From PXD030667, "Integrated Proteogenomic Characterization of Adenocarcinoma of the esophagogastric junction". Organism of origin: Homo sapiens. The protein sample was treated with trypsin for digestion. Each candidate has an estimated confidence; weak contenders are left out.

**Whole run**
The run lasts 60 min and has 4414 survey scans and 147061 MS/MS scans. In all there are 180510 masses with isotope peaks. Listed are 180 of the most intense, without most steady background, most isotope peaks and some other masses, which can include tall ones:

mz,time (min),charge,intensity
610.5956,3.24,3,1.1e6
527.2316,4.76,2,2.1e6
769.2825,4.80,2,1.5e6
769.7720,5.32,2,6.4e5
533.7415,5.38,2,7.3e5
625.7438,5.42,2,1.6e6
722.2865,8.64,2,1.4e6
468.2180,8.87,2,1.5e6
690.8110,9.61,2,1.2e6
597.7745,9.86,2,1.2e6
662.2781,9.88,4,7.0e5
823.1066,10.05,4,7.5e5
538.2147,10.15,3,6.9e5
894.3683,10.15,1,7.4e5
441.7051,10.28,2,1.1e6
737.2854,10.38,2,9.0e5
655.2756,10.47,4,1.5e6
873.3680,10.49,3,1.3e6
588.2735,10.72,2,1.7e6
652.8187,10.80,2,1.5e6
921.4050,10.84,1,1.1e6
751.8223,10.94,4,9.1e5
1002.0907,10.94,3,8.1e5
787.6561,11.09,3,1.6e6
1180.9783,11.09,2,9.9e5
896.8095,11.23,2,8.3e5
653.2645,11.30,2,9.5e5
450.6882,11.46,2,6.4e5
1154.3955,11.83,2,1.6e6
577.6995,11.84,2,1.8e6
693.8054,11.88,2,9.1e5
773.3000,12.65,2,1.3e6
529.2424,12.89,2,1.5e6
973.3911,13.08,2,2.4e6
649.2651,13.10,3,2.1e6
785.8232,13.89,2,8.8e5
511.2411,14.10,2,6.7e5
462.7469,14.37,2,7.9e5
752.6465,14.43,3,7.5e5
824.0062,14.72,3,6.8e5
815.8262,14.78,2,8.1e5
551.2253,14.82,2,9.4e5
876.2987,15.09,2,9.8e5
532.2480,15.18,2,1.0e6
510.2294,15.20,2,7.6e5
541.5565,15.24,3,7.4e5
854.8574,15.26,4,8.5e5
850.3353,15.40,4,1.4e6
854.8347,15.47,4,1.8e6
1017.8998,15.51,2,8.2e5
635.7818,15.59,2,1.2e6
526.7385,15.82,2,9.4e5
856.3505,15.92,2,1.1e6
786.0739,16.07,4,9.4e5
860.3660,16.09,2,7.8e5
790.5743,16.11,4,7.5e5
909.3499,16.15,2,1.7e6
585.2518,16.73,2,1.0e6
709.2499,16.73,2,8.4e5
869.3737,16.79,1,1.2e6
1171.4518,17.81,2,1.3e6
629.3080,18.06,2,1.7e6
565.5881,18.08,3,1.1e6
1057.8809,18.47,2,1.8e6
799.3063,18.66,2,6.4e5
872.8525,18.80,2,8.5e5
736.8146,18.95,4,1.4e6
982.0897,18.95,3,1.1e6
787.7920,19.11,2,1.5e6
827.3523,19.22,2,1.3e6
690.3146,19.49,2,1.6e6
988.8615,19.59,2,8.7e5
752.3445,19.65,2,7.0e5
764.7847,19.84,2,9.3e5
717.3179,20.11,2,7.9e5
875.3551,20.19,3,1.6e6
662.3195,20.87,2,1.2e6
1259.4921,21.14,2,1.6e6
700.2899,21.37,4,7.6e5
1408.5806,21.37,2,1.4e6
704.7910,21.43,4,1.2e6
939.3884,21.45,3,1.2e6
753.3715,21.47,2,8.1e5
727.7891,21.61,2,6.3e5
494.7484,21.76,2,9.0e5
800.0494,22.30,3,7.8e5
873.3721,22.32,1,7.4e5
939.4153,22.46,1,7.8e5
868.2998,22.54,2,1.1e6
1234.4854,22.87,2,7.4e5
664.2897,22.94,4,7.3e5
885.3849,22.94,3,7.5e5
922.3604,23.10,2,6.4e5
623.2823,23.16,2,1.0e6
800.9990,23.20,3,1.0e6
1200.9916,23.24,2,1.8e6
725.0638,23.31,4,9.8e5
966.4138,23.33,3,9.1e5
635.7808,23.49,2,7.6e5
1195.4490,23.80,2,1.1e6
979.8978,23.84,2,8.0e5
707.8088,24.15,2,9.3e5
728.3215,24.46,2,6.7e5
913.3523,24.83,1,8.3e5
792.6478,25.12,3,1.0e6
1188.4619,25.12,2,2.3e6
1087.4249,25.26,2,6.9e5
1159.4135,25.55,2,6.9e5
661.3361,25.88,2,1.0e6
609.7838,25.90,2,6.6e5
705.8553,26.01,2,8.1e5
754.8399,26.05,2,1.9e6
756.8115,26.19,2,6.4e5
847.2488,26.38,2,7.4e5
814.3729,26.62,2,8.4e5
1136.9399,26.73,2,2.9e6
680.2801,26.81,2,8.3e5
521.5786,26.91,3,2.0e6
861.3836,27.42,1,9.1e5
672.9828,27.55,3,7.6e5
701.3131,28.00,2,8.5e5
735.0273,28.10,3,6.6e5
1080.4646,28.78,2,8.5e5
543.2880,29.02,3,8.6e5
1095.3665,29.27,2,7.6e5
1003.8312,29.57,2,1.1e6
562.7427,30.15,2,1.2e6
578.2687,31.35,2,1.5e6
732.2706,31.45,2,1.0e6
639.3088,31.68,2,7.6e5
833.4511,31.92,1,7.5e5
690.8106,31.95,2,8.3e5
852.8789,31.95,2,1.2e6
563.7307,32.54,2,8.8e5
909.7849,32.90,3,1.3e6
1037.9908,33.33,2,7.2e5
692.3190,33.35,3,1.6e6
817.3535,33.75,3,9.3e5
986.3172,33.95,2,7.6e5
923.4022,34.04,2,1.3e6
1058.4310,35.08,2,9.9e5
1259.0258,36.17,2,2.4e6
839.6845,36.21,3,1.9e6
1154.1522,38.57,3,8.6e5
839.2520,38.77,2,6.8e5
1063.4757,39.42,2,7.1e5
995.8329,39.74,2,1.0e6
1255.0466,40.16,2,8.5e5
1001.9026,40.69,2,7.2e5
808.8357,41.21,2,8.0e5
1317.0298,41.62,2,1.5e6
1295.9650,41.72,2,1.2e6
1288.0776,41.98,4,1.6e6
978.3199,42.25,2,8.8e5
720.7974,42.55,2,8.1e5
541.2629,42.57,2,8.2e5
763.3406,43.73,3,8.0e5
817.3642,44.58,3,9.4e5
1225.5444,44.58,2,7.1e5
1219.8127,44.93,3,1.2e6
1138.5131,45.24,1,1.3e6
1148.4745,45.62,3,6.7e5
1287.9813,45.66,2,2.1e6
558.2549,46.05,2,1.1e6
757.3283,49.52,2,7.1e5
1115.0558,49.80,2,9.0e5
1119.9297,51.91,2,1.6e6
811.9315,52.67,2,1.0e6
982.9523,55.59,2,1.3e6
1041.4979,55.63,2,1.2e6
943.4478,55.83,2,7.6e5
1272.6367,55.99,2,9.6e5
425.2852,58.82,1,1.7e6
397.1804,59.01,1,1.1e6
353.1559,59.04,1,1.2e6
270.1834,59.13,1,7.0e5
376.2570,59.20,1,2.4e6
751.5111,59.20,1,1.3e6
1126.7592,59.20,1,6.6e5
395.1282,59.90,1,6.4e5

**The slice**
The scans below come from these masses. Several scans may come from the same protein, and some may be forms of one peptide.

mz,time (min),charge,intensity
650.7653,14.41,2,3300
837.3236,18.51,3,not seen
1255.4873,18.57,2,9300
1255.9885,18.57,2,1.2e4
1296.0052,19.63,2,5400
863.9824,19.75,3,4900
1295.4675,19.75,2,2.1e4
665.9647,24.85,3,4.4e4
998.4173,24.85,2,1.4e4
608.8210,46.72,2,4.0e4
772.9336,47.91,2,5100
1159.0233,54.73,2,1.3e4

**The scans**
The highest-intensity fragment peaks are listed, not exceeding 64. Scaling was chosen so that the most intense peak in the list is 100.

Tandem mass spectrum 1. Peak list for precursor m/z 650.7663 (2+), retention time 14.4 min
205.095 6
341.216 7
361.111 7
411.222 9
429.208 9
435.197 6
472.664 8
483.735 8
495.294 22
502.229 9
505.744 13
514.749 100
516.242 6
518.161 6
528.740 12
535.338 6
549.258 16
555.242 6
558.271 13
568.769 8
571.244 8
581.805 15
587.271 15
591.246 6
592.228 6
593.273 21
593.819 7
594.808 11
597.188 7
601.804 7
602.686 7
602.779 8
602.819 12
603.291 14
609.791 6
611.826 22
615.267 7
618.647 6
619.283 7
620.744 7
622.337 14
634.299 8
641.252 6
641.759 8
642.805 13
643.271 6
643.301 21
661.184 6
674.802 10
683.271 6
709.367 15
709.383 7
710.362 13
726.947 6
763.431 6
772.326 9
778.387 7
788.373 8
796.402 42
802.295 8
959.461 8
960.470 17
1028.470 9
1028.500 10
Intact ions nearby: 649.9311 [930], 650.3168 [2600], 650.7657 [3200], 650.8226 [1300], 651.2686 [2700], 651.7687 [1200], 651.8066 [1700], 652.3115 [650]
Peptide matches: {"SSS(+79.97)YSSSSTTVK": "moderate", "SS(+79.97)SYSSSSTTVK": "very low", "S(+79.97)SSYSSSSTTVK": "very low"}
Source protein: Proteinase-activated receptor 2 (F2RL1, P55085)
Explained peaks for the leading candidate: 622.337: y6, 709.367: y7, 796.402: y8, 959.461: y9, 778.387: y8-H2O, 1028.500: y10-H3PO4, 514.749: y10-H3PO4 2+, 558.271: y11-H3PO4 2+, 661.184: b6-H2O, 641.759: prec-H2O 2+

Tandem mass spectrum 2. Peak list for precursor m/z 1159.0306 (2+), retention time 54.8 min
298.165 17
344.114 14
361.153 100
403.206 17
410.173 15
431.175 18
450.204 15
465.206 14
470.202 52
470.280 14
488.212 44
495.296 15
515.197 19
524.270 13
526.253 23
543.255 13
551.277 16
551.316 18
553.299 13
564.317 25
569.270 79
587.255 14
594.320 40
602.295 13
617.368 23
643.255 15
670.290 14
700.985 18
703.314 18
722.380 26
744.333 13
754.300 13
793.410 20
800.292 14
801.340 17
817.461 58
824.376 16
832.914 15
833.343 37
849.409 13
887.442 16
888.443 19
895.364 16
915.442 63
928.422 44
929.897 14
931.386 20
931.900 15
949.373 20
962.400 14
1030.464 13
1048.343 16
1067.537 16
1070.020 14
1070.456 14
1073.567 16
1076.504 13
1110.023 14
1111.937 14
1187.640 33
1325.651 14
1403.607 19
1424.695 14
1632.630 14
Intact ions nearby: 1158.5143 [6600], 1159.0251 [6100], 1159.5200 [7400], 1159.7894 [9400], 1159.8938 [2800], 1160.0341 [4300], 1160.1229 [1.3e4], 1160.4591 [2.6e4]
Peptide matches: no confident match

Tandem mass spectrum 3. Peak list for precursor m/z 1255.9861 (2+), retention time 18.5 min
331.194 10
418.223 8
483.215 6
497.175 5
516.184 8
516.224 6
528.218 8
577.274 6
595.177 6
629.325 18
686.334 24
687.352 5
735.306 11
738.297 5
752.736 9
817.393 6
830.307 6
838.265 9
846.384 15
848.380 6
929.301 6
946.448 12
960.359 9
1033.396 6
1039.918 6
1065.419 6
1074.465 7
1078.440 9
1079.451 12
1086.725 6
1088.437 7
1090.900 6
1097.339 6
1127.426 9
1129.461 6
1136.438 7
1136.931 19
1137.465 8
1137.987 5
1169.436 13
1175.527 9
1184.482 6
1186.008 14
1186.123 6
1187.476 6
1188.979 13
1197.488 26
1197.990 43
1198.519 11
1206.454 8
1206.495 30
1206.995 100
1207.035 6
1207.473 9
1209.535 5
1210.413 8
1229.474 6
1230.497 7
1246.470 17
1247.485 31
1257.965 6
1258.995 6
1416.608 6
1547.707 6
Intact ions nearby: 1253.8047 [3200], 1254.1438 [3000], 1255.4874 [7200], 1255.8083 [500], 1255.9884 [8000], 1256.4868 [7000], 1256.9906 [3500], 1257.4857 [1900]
Peptide matches: {"HT(+79.97)PNTSDNEGSDTEVC(+57.02)GPNSPSK via the M+1 peak": "very low", "HTPNTS(+79.97)DNEGSDTEVC(+57.02)GPNSPSK via the M+1 peak": "very low", "HTPNTSDNEGS(+79.97)DTEVC(+57.02)GPNSPSK via the M+1 peak": "very low", "HTPNT(+79.97)SDNEGSDTEVC(+57.02)GPNSPSK via the M+1 peak": "very low"}
Source protein: PDZ domain-containing protein 8 (PDZD8, Q8NEN9)
Explained peaks for the leading candidate: 331.194: y3, 418.223: y4, 629.325: y6, 686.334: y7, 846.384: y8, 1074.465: y10, 1175.527: y11, 1416.608: y14-H2O, 1137.987: y22-H3PO4 2+, 735.306: b7-H3PO4, 929.301: b8-H2O, 1206.495: prec-H3PO4 2+, 1246.470: prec-H2O 2+, 483.215: internal PNSPS, 1206.995: prec-H3PO4 2+ 13C

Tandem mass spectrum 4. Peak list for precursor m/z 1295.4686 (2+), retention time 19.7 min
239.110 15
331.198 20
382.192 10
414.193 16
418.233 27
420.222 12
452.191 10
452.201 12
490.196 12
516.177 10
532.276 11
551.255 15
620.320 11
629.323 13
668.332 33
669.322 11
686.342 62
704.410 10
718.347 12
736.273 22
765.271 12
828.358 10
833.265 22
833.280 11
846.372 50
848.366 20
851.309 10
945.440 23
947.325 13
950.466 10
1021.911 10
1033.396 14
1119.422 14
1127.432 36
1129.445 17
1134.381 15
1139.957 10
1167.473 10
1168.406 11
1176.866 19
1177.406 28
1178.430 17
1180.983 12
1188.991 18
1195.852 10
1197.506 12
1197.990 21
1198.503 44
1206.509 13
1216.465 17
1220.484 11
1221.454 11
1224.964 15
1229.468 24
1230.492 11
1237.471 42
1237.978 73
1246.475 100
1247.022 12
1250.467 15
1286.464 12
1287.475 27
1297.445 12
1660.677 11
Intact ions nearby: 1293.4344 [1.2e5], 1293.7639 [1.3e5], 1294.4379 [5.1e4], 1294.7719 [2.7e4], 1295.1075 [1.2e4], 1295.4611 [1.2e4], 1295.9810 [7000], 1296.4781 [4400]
Peptide matches: {"HTPNTS(+79.97)DNEGSDT(+79.97)EVC(+57.02)GPNSPSK": "moderate", "HTPNTS(+79.97)DNEGS(+79.97)DTEVC(+57.02)GPNSPSK": "very low"}
Source protein: PDZ domain-containing protein 8 (PDZD8, Q8NEN9)
Explained peaks for the leading candidate: 331.198: y3, 418.233: y4, 532.276: y5, 629.323: y6, 686.342: y7, 846.372: y8, 945.440: y9, 239.110: b2, 551.255: b5, 833.280: b7, 947.325: b8, 668.332: y7-H2O, 669.322: y7-NH3, 828.358: y8-H2O, 1127.432: y21-H3PO4 2+, 1237.471: b12-H3PO4, 1246.475: prec-H3PO4 2+, 1286.464: prec-H2O 2+

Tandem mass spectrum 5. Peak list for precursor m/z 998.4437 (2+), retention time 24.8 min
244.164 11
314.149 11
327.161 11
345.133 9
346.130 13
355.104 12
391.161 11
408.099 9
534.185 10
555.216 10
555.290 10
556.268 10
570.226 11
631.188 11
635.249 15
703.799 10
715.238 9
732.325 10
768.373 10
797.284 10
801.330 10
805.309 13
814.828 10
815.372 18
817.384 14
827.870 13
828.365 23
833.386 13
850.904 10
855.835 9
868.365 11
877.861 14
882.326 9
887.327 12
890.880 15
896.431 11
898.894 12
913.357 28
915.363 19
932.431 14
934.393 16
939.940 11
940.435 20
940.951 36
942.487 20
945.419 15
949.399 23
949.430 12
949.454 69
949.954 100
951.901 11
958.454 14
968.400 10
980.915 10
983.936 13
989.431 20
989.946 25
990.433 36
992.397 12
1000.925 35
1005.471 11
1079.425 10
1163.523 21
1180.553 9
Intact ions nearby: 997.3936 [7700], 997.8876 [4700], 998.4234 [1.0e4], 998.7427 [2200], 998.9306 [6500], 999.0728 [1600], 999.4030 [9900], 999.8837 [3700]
Peptide matches: {"AQNEFKDEAQSLSHS(+79.97)PK": "low", "AQNEFKDEAQS(+79.97)LSHSPK": "very low"}
Source protein: PDZ domain-containing protein 8 (PDZD8, Q8NEN9)
Explained peaks for the leading candidate: 244.164: y2, 635.249: y5, 1163.523: y10, 898.894: y15 2+, 314.149: b3, 833.386: b7, 945.419: y8-H2O, 1180.553: y11-H3PO4, 815.372: b7-H2O, 827.870: b15-H3PO4 2+, 868.365: b15-NH3 2+, 949.454: prec-H3PO4 2+, 989.431: prec-H2O 2+, 989.946: prec-NH3 2+, 391.161: internal NEF, 828.365: b15-H3PO4 2+ 13C, 949.954: prec-H3PO4 2+ 13C

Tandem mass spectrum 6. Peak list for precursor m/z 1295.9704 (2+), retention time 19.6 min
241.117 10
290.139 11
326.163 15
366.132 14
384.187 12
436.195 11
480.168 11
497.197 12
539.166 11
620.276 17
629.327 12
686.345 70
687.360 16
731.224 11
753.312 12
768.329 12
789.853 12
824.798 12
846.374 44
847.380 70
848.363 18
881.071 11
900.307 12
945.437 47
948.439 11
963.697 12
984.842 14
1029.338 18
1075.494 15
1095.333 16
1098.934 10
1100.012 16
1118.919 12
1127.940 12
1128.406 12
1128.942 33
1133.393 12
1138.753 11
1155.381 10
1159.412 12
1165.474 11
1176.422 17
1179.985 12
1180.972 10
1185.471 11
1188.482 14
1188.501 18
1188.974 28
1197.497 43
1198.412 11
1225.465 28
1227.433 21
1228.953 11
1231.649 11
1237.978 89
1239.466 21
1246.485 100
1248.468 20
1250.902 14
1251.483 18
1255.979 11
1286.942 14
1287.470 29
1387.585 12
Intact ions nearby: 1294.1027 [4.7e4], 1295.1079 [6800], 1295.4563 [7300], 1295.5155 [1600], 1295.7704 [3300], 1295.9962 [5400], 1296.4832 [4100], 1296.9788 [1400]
Peptide matches: {"HTPNTS(+79.97)DNEGS(+79.97)DTEVC(+57.02)GPNSPSK via the M+1 peak": "very low", "HTPNTSDNEGS(+79.97)DT(+79.97)EVC(+57.02)GPNSPSK via the M+1 peak": "very low", "HT(+79.97)PNTSDNEGS(+79.97)DTEVC(+57.02)GPNSPSK via the M+1 peak": "very low", "HTPNTS(+79.97)DNEGSDT(+79.97)EVC(+57.02)GPNSPSK via the M+1 peak": "very low"}
Source protein: PDZ domain-containing protein 8 (PDZD8, Q8NEN9), if the peptide is right
Explained peaks for the leading candidate: 629.327: y6, 686.345: y7, 846.374: y8, 945.437: y9, 1176.422: y21 2+, 1133.393: b10, 620.276: b6-H3PO4, 1246.485: prec-H3PO4 2+, 1286.942: prec-NH3 2+, 847.380: y8 13C

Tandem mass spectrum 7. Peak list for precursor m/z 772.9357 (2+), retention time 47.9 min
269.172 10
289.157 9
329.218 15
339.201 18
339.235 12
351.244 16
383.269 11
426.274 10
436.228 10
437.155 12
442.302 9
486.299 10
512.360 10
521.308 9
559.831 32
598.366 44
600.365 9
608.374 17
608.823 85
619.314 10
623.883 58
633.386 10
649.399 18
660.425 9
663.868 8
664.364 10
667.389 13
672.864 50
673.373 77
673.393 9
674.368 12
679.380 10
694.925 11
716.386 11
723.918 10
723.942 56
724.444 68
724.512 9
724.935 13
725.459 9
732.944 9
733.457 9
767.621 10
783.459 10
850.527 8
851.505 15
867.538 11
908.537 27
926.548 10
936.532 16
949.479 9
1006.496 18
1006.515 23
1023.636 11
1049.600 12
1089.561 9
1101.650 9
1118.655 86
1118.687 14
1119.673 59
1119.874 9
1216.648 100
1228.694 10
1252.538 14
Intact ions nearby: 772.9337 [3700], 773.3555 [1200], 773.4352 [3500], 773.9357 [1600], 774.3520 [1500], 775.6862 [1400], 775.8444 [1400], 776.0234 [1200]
Peptide matches: {"SIKPLGAIS(+79.97)PVLNR": "very high"}
Source protein: PDZ domain-containing protein 8 (PDZD8, Q8NEN9)
Explained peaks: 289.157: y2, 598.366: y5, 949.479: y8, 1006.515: y9, 1216.648: y11, 608.823: y11 2+, 672.864: y12 2+, 329.218: b3, 426.274: b4, 667.389: y6-H3PO4, 851.505: y8-H3PO4, 908.537: y9-H3PO4, 1118.655: y11-H3PO4, 559.831: y11-H3PO4 2+, 623.883: y12-H3PO4 2+, 663.868: y12-H2O 2+, 664.364: y12-NH3 2+, 649.399: b7-H2O, 723.942: prec-H3PO4 2+, 339.201: internal PLGA, 724.444: prec-H3PO4 2+ 13C

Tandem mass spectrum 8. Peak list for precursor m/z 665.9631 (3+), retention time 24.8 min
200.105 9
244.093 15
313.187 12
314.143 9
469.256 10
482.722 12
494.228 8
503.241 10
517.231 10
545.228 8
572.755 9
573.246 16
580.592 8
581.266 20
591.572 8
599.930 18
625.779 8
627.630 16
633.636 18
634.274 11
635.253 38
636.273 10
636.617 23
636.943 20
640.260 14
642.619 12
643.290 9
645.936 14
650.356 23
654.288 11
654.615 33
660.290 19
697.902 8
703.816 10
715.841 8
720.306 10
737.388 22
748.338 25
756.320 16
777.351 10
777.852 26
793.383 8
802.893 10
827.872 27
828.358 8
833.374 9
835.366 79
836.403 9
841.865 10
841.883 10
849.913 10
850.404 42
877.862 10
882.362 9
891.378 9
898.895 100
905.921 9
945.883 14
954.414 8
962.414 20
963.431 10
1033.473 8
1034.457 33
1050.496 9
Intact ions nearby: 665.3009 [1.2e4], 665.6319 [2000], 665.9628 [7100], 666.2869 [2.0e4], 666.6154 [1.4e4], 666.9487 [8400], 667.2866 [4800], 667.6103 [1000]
Peptide matches: {"AQNEFKDEAQSLSHS(+79.97)PK": "very high"}
Source protein: PDZ domain-containing protein 8 (PDZD8, Q8NEN9)
Explained peaks: 635.253: y5, 748.338: y6, 835.366: y7, 963.431: y8, 1034.457: y9, 703.816: y12 2+, 777.351: y13 2+, 841.883: y14 2+, 898.895: y15 2+, 200.105: b2, 314.143: b3, 833.374: b7, 962.414: b8, 1033.473: b9, 517.231: b9 2+, 581.266: b10 2+, 313.187: y3-H3PO4, 650.356: y6-H3PO4, 737.388: y7-H3PO4, 573.246: y10-H2O 2+, 849.913: y15-H3PO4 2+, 954.414: y16-NH3 2+, 572.755: b10-NH3 2+, 715.841: b13-H2O 2+, 827.872: b15-H3PO4 2+, 660.290: prec-NH3 3+, 244.093: internal NE

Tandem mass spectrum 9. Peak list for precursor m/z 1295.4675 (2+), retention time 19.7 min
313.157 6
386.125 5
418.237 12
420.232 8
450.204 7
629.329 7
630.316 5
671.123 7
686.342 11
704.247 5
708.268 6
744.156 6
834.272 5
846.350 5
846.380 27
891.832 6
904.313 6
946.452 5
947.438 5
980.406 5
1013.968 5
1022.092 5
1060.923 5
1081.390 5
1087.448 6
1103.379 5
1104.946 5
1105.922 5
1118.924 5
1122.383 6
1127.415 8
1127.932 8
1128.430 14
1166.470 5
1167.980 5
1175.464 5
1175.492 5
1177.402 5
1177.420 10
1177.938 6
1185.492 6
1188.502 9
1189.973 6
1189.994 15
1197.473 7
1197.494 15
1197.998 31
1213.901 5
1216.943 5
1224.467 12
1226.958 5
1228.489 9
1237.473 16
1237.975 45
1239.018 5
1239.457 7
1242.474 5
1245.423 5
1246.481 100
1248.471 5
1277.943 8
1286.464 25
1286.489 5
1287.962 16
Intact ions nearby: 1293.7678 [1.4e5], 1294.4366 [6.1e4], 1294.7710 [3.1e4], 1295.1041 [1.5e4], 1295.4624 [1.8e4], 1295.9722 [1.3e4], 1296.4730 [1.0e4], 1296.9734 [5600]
Peptide matches: {"HTPNTSDNEGS(+79.97)DT(+79.97)EVC(+57.02)GPNSPSK": "very low", "HT(+79.97)PNTSDNEGSDT(+79.97)EVC(+57.02)GPNSPSK": "very low", "HTPNTS(+79.97)DNEGSDT(+79.97)EVC(+57.02)GPNSPSK": "very low", "HTPNT(+79.97)SDNEGSDT(+79.97)EVC(+57.02)GPNSPSK": "very low"}
Source protein: PDZ domain-containing protein 8 (PDZD8, Q8NEN9), if the peptide is right
Explained peaks for the leading candidate: 418.237: y4, 629.329: y6, 686.342: y7, 846.380: y8, 1226.958: y22 2+, 450.204: b4, 1127.415: y21-H3PO4 2+, 1177.938: y22-H3PO4 2+, 1237.473: b12-H3PO4, 1081.390: b20-H3PO4 2+, 1213.901: b22-NH3 2+, 1246.481: prec-H3PO4 2+, 1286.464: prec-H2O 2+

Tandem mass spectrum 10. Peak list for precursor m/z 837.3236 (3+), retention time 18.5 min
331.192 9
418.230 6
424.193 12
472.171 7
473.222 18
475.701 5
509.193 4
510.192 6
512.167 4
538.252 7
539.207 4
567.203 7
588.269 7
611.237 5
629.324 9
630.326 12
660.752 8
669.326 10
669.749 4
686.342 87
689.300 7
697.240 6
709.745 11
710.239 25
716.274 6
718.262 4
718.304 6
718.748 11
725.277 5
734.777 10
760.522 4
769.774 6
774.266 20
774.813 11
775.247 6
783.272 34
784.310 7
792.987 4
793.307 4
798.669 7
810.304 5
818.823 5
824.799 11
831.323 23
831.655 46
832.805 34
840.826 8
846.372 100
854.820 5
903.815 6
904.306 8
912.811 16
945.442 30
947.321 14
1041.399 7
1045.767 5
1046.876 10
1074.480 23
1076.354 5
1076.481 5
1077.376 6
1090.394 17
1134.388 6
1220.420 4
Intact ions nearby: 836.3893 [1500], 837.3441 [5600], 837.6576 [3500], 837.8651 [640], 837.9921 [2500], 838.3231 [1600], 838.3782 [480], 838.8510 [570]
Peptide matches: {"HT(+79.97)PNTSDNEGSDTEVC(+57.02)GPNSPSK": "low", "HTPNTS(+79.97)DNEGSDTEVC(+57.02)GPNSPSK": "very low", "HTPNT(+79.97)SDNEGSDTEVC(+57.02)GPNSPSK": "very low"}
Source protein: PDZ domain-containing protein 8 (PDZD8, Q8NEN9)
Explained peaks for the leading candidate: 331.192: y3, 418.230: y4, 629.324: y6, 686.342: y7, 846.372: y8, 945.442: y9, 473.222: y9 2+, 1074.480: y10, 588.269: y11 2+, 689.300: y13 2+, 718.262: b6, 947.321: b8, 1076.354: b9, 567.203: b10 2+, 1220.420: b11, 718.748: b13 2+, 783.272: b14 2+, 832.805: b15 2+, 912.811: b16 2+, 1046.876: b19 2+, 1090.394: b20 2+, 669.326: y7-NH3, 512.167: b4-H2O, 709.745: b13-H2O 2+, 710.239: b13-NH3 2+, 774.266: b14-H2O 2+, 903.815: b16-H2O 2+, 904.306: b16-NH3 2+, 1041.399: b20-H3PO4 2+, 831.323: prec-H2O 3+, 831.655: prec-NH3 3+

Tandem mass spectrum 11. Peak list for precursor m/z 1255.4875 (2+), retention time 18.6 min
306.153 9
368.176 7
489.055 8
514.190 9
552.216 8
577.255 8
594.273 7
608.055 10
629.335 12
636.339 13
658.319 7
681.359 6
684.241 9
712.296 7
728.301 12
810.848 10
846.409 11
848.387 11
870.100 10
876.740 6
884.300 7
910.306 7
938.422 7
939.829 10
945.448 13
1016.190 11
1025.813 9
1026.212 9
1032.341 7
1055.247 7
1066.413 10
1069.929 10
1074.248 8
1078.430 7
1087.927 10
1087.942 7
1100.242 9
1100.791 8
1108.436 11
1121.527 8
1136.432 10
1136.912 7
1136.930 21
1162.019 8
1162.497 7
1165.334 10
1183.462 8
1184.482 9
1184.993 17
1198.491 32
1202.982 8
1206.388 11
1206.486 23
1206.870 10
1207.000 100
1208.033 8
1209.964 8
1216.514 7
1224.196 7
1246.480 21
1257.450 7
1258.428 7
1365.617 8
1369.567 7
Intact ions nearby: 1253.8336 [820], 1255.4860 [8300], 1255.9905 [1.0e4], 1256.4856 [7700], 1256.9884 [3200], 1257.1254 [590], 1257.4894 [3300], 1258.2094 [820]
Peptide matches: {"HT(+79.97)PNTSDNEGSDTEVC(+57.02)GPNSPSK": "very low", "HTPNTS(+79.97)DNEGSDTEVC(+57.02)GPNSPSK": "very low", "HTPNTSDNEGS(+79.97)DTEVC(+57.02)GPNSPSK": "very low", "HTPNT(+79.97)SDNEGSDTEVC(+57.02)GPNSPSK": "very low"}
Source protein: PDZ domain-containing protein 8 (PDZD8, Q8NEN9), if the peptide is right
Explained peaks for the leading candidate: 629.335: y6, 945.448: y9, 1087.942: y21-NH3 2+, 1206.486: prec-H3PO4 2+, 1246.480: prec-H2O 2+

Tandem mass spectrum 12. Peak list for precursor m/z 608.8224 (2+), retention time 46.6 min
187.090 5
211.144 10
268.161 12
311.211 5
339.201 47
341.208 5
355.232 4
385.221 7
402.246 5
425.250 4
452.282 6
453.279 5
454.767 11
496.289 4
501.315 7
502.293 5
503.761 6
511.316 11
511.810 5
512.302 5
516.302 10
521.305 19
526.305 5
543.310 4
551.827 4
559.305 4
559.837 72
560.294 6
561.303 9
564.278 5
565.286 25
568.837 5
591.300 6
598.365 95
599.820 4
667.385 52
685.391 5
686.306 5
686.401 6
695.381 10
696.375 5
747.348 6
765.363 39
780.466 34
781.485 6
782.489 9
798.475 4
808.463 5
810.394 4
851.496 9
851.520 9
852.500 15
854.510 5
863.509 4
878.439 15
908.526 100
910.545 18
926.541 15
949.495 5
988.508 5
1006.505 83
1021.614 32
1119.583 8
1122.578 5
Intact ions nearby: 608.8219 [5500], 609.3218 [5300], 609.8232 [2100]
Against scan 7, the neutral mass is about 328.23 Da lighter. The peaks in common include scan 7's y5, y8 and y9.
Peptide matches: {"PLGAIS(+79.97)PVLNR": "very high"}
Source protein: PDZ domain-containing protein 8 (PDZD8, Q8NEN9)
Explained peaks: 402.246: y3, 501.315: y4, 598.365: y5, 765.363: y6, 878.439: y7, 949.495: y8, 1006.505: y9, 503.761: y9 2+, 1119.583: y10, 560.294: y10 2+, 211.144: b2, 268.161: b3, 339.201: b4, 452.282: b5, 385.221: y3-NH3, 667.385: y6-H3PO4, 747.348: y6-H2O, 780.466: y7-H3PO4, 851.520: y8-H3PO4, 908.526: y9-H3PO4, 988.508: y9-H2O, 454.767: y9-H3PO4 2+, 1021.614: y10-H3PO4, 511.316: y10-H3PO4 2+, 521.305: b6-H3PO4, 559.837: prec-H3PO4 2+, 599.820: prec-H2O 2+, 355.232: internal LGAI

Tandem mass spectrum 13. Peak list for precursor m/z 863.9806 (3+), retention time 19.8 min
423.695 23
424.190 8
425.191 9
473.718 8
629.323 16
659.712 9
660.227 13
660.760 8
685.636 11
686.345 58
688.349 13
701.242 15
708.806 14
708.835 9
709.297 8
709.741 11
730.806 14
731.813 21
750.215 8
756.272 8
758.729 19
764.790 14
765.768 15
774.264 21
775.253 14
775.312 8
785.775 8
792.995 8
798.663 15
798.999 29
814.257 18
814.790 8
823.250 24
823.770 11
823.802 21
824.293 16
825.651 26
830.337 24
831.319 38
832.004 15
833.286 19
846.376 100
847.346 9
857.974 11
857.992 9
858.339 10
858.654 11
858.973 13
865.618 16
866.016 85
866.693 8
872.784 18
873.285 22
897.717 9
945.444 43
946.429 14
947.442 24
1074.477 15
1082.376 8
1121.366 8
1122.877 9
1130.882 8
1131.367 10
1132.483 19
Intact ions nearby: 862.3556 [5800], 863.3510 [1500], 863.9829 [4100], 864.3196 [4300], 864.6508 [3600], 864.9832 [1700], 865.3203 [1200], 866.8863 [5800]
Peptide matches: {"HT(+79.97)PNTSDNEGS(+79.97)DTEVC(+57.02)GPNSPSK": "low", "HTPNTS(+79.97)DNEGS(+79.97)DTEVC(+57.02)GPNSPSK": "very low", "HTPNT(+79.97)SDNEGS(+79.97)DTEVC(+57.02)GPNSPSK": "very low"}
Source protein: PDZ domain-containing protein 8 (PDZD8, Q8NEN9), if the peptide is right
Explained peaks for the leading candidate: 629.323: y6, 686.345: y7, 846.376: y8, 423.695: y8 2+, 945.444: y9, 1074.477: y10, 833.286: b7, 758.729: b13 2+, 823.250: b14 2+, 872.784: b15 2+, 708.806: y14-H3PO4 2+, 830.337: y16-H3PO4 2+, 701.242: b6-NH3, 709.741: b13-H3PO4 2+, 750.215: b13-NH3 2+, 774.264: b14-H3PO4 2+, 814.257: b14-H2O 2+, 823.802: b15-H3PO4 2+, 1121.366: b20-H2O 2+, 831.319: prec-H3PO4 3+, 857.974: prec-H2O 3+, 873.285: b15 2+ 13C

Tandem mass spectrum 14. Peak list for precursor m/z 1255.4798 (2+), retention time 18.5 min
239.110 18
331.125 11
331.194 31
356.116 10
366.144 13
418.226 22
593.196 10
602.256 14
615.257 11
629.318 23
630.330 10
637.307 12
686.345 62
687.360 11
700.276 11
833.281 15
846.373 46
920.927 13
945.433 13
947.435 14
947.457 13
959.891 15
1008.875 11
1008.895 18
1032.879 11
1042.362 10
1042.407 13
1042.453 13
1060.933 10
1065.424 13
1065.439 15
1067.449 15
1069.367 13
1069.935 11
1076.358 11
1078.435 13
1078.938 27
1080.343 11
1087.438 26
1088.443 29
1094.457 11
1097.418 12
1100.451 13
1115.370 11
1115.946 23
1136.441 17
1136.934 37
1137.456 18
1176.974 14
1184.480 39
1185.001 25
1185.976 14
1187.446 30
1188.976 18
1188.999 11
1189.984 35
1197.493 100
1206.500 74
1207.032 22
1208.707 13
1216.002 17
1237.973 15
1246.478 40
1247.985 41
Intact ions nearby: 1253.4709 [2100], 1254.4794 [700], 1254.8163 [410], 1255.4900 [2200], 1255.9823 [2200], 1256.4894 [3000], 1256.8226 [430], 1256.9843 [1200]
Peptide matches: {"HTPNTS(+79.97)DNEGSDTEVC(+57.02)GPNSPSK": "low", "HTPNT(+79.97)SDNEGSDTEVC(+57.02)GPNSPSK": "very low", "HT(+79.97)PNTSDNEGSDTEVC(+57.02)GPNSPSK": "very low"}
Source protein: PDZ domain-containing protein 8 (PDZD8, Q8NEN9)
Explained peaks for the leading candidate: 331.194: y3, 418.226: y4, 629.318: y6, 686.345: y7, 846.373: y8, 945.433: y9, 1136.441: y21 2+, 239.110: b2, 833.281: b7, 1076.358: b9, 1087.438: y21-H3PO4 2+, 1115.370: b10-H2O, 1206.500: prec-H3PO4 2+, 1246.478: prec-H2O 2+, 1136.934: y21 2+ 13C

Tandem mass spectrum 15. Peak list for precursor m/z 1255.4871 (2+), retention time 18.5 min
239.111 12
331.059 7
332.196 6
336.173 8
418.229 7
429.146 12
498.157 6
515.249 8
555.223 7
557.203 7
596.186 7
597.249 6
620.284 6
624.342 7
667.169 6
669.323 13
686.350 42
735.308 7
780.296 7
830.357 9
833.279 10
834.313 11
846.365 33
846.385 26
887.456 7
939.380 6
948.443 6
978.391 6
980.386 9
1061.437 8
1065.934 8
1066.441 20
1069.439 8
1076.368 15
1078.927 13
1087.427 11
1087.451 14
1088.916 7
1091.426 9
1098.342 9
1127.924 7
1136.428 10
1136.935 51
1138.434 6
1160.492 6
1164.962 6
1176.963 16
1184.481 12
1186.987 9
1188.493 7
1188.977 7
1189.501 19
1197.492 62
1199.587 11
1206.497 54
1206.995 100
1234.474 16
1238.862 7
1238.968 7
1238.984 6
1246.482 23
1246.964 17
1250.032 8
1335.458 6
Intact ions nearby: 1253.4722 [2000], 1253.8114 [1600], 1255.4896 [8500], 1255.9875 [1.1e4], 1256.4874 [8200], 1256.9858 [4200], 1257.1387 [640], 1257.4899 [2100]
Peptide matches: {"HTPNTS(+79.97)DNEGSDTEVC(+57.02)GPNSPSK": "low", "HTPNT(+79.97)SDNEGSDTEVC(+57.02)GPNSPSK": "very low", "HT(+79.97)PNTSDNEGSDTEVC(+57.02)GPNSPSK": "very low"}
Source protein: PDZ domain-containing protein 8 (PDZD8, Q8NEN9)
Explained peaks for the leading candidate: 418.229: y4, 686.350: y7, 846.385: y8, 980.386: y18 2+, 1136.428: y21 2+, 239.111: b2, 833.279: b7, 1076.368: b9, 1335.458: b12, 515.249: y5-NH3, 669.323: y7-NH3, 830.357: y16-H2O 2+, 1078.927: y20-H2O 2+, 1087.451: y21-H3PO4 2+, 1127.924: y21-NH3 2+, 620.284: b6-H3PO4, 735.308: b7-H3PO4, 978.391: b9-H3PO4, 1206.497: prec-H3PO4 2+, 1246.482: prec-H2O 2+, 1246.964: prec-NH3 2+, 1206.995: prec-H3PO4 2+ 13C

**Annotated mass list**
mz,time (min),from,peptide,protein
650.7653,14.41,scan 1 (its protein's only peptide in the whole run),SSS(+79.97)YSSSSTTVK (site uncertain),F2RL1 (rests on one peptide)
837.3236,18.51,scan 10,HT(+79.97)PNTSDNEGSDTEVC(+57.02)GPNSPSK (site uncertain),PDZD8
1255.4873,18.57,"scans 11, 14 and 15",HTPNTS(+79.97)DNEGSDTEVC(+57.02)GPNSPSK (site uncertain),PDZD8
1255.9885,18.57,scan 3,HT(+79.97)PNTSDNEGSDTEVC(+57.02)GPNSPSK via the M+1 peak (site uncertain),PDZD8
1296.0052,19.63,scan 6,HTPNTS(+79.97)DNEGS(+79.97)DTEVC(+57.02)GPNSPSK via the M+1 peak (only a guess),"PDZD8, if the peptide is right"
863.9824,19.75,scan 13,HT(+79.97)PNTSDNEGS(+79.97)DTEVC(+57.02)GPNSPSK (only a guess),"PDZD8, if the peptide is right"
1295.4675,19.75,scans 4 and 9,HTPNTS(+79.97)DNEGSDT(+79.97)EVC(+57.02)GPNSPSK (site uncertain),PDZD8
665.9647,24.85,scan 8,AQNEFKDEAQSLSHS(+79.97)PK,PDZD8
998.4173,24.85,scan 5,AQNEFKDEAQSLSHS(+79.97)PK (site uncertain),PDZD8
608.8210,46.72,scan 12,PLGAIS(+79.97)PVLNR,PDZD8
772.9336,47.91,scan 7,SIKPLGAIS(+79.97)PVLNR,PDZD8
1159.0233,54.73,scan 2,unlabelled,-

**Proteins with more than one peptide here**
- Scans 3, 4, 5, 7, 8, 10, 12, 14 and 15: 4 peptides of PDZ domain-containing protein 8 (PDZD8, Q8NEN9). These scans cover residues 507-523, 530-543 and 970-992 of its 1154 residues. Scans 6, 9, 11 and 13 may belong here too.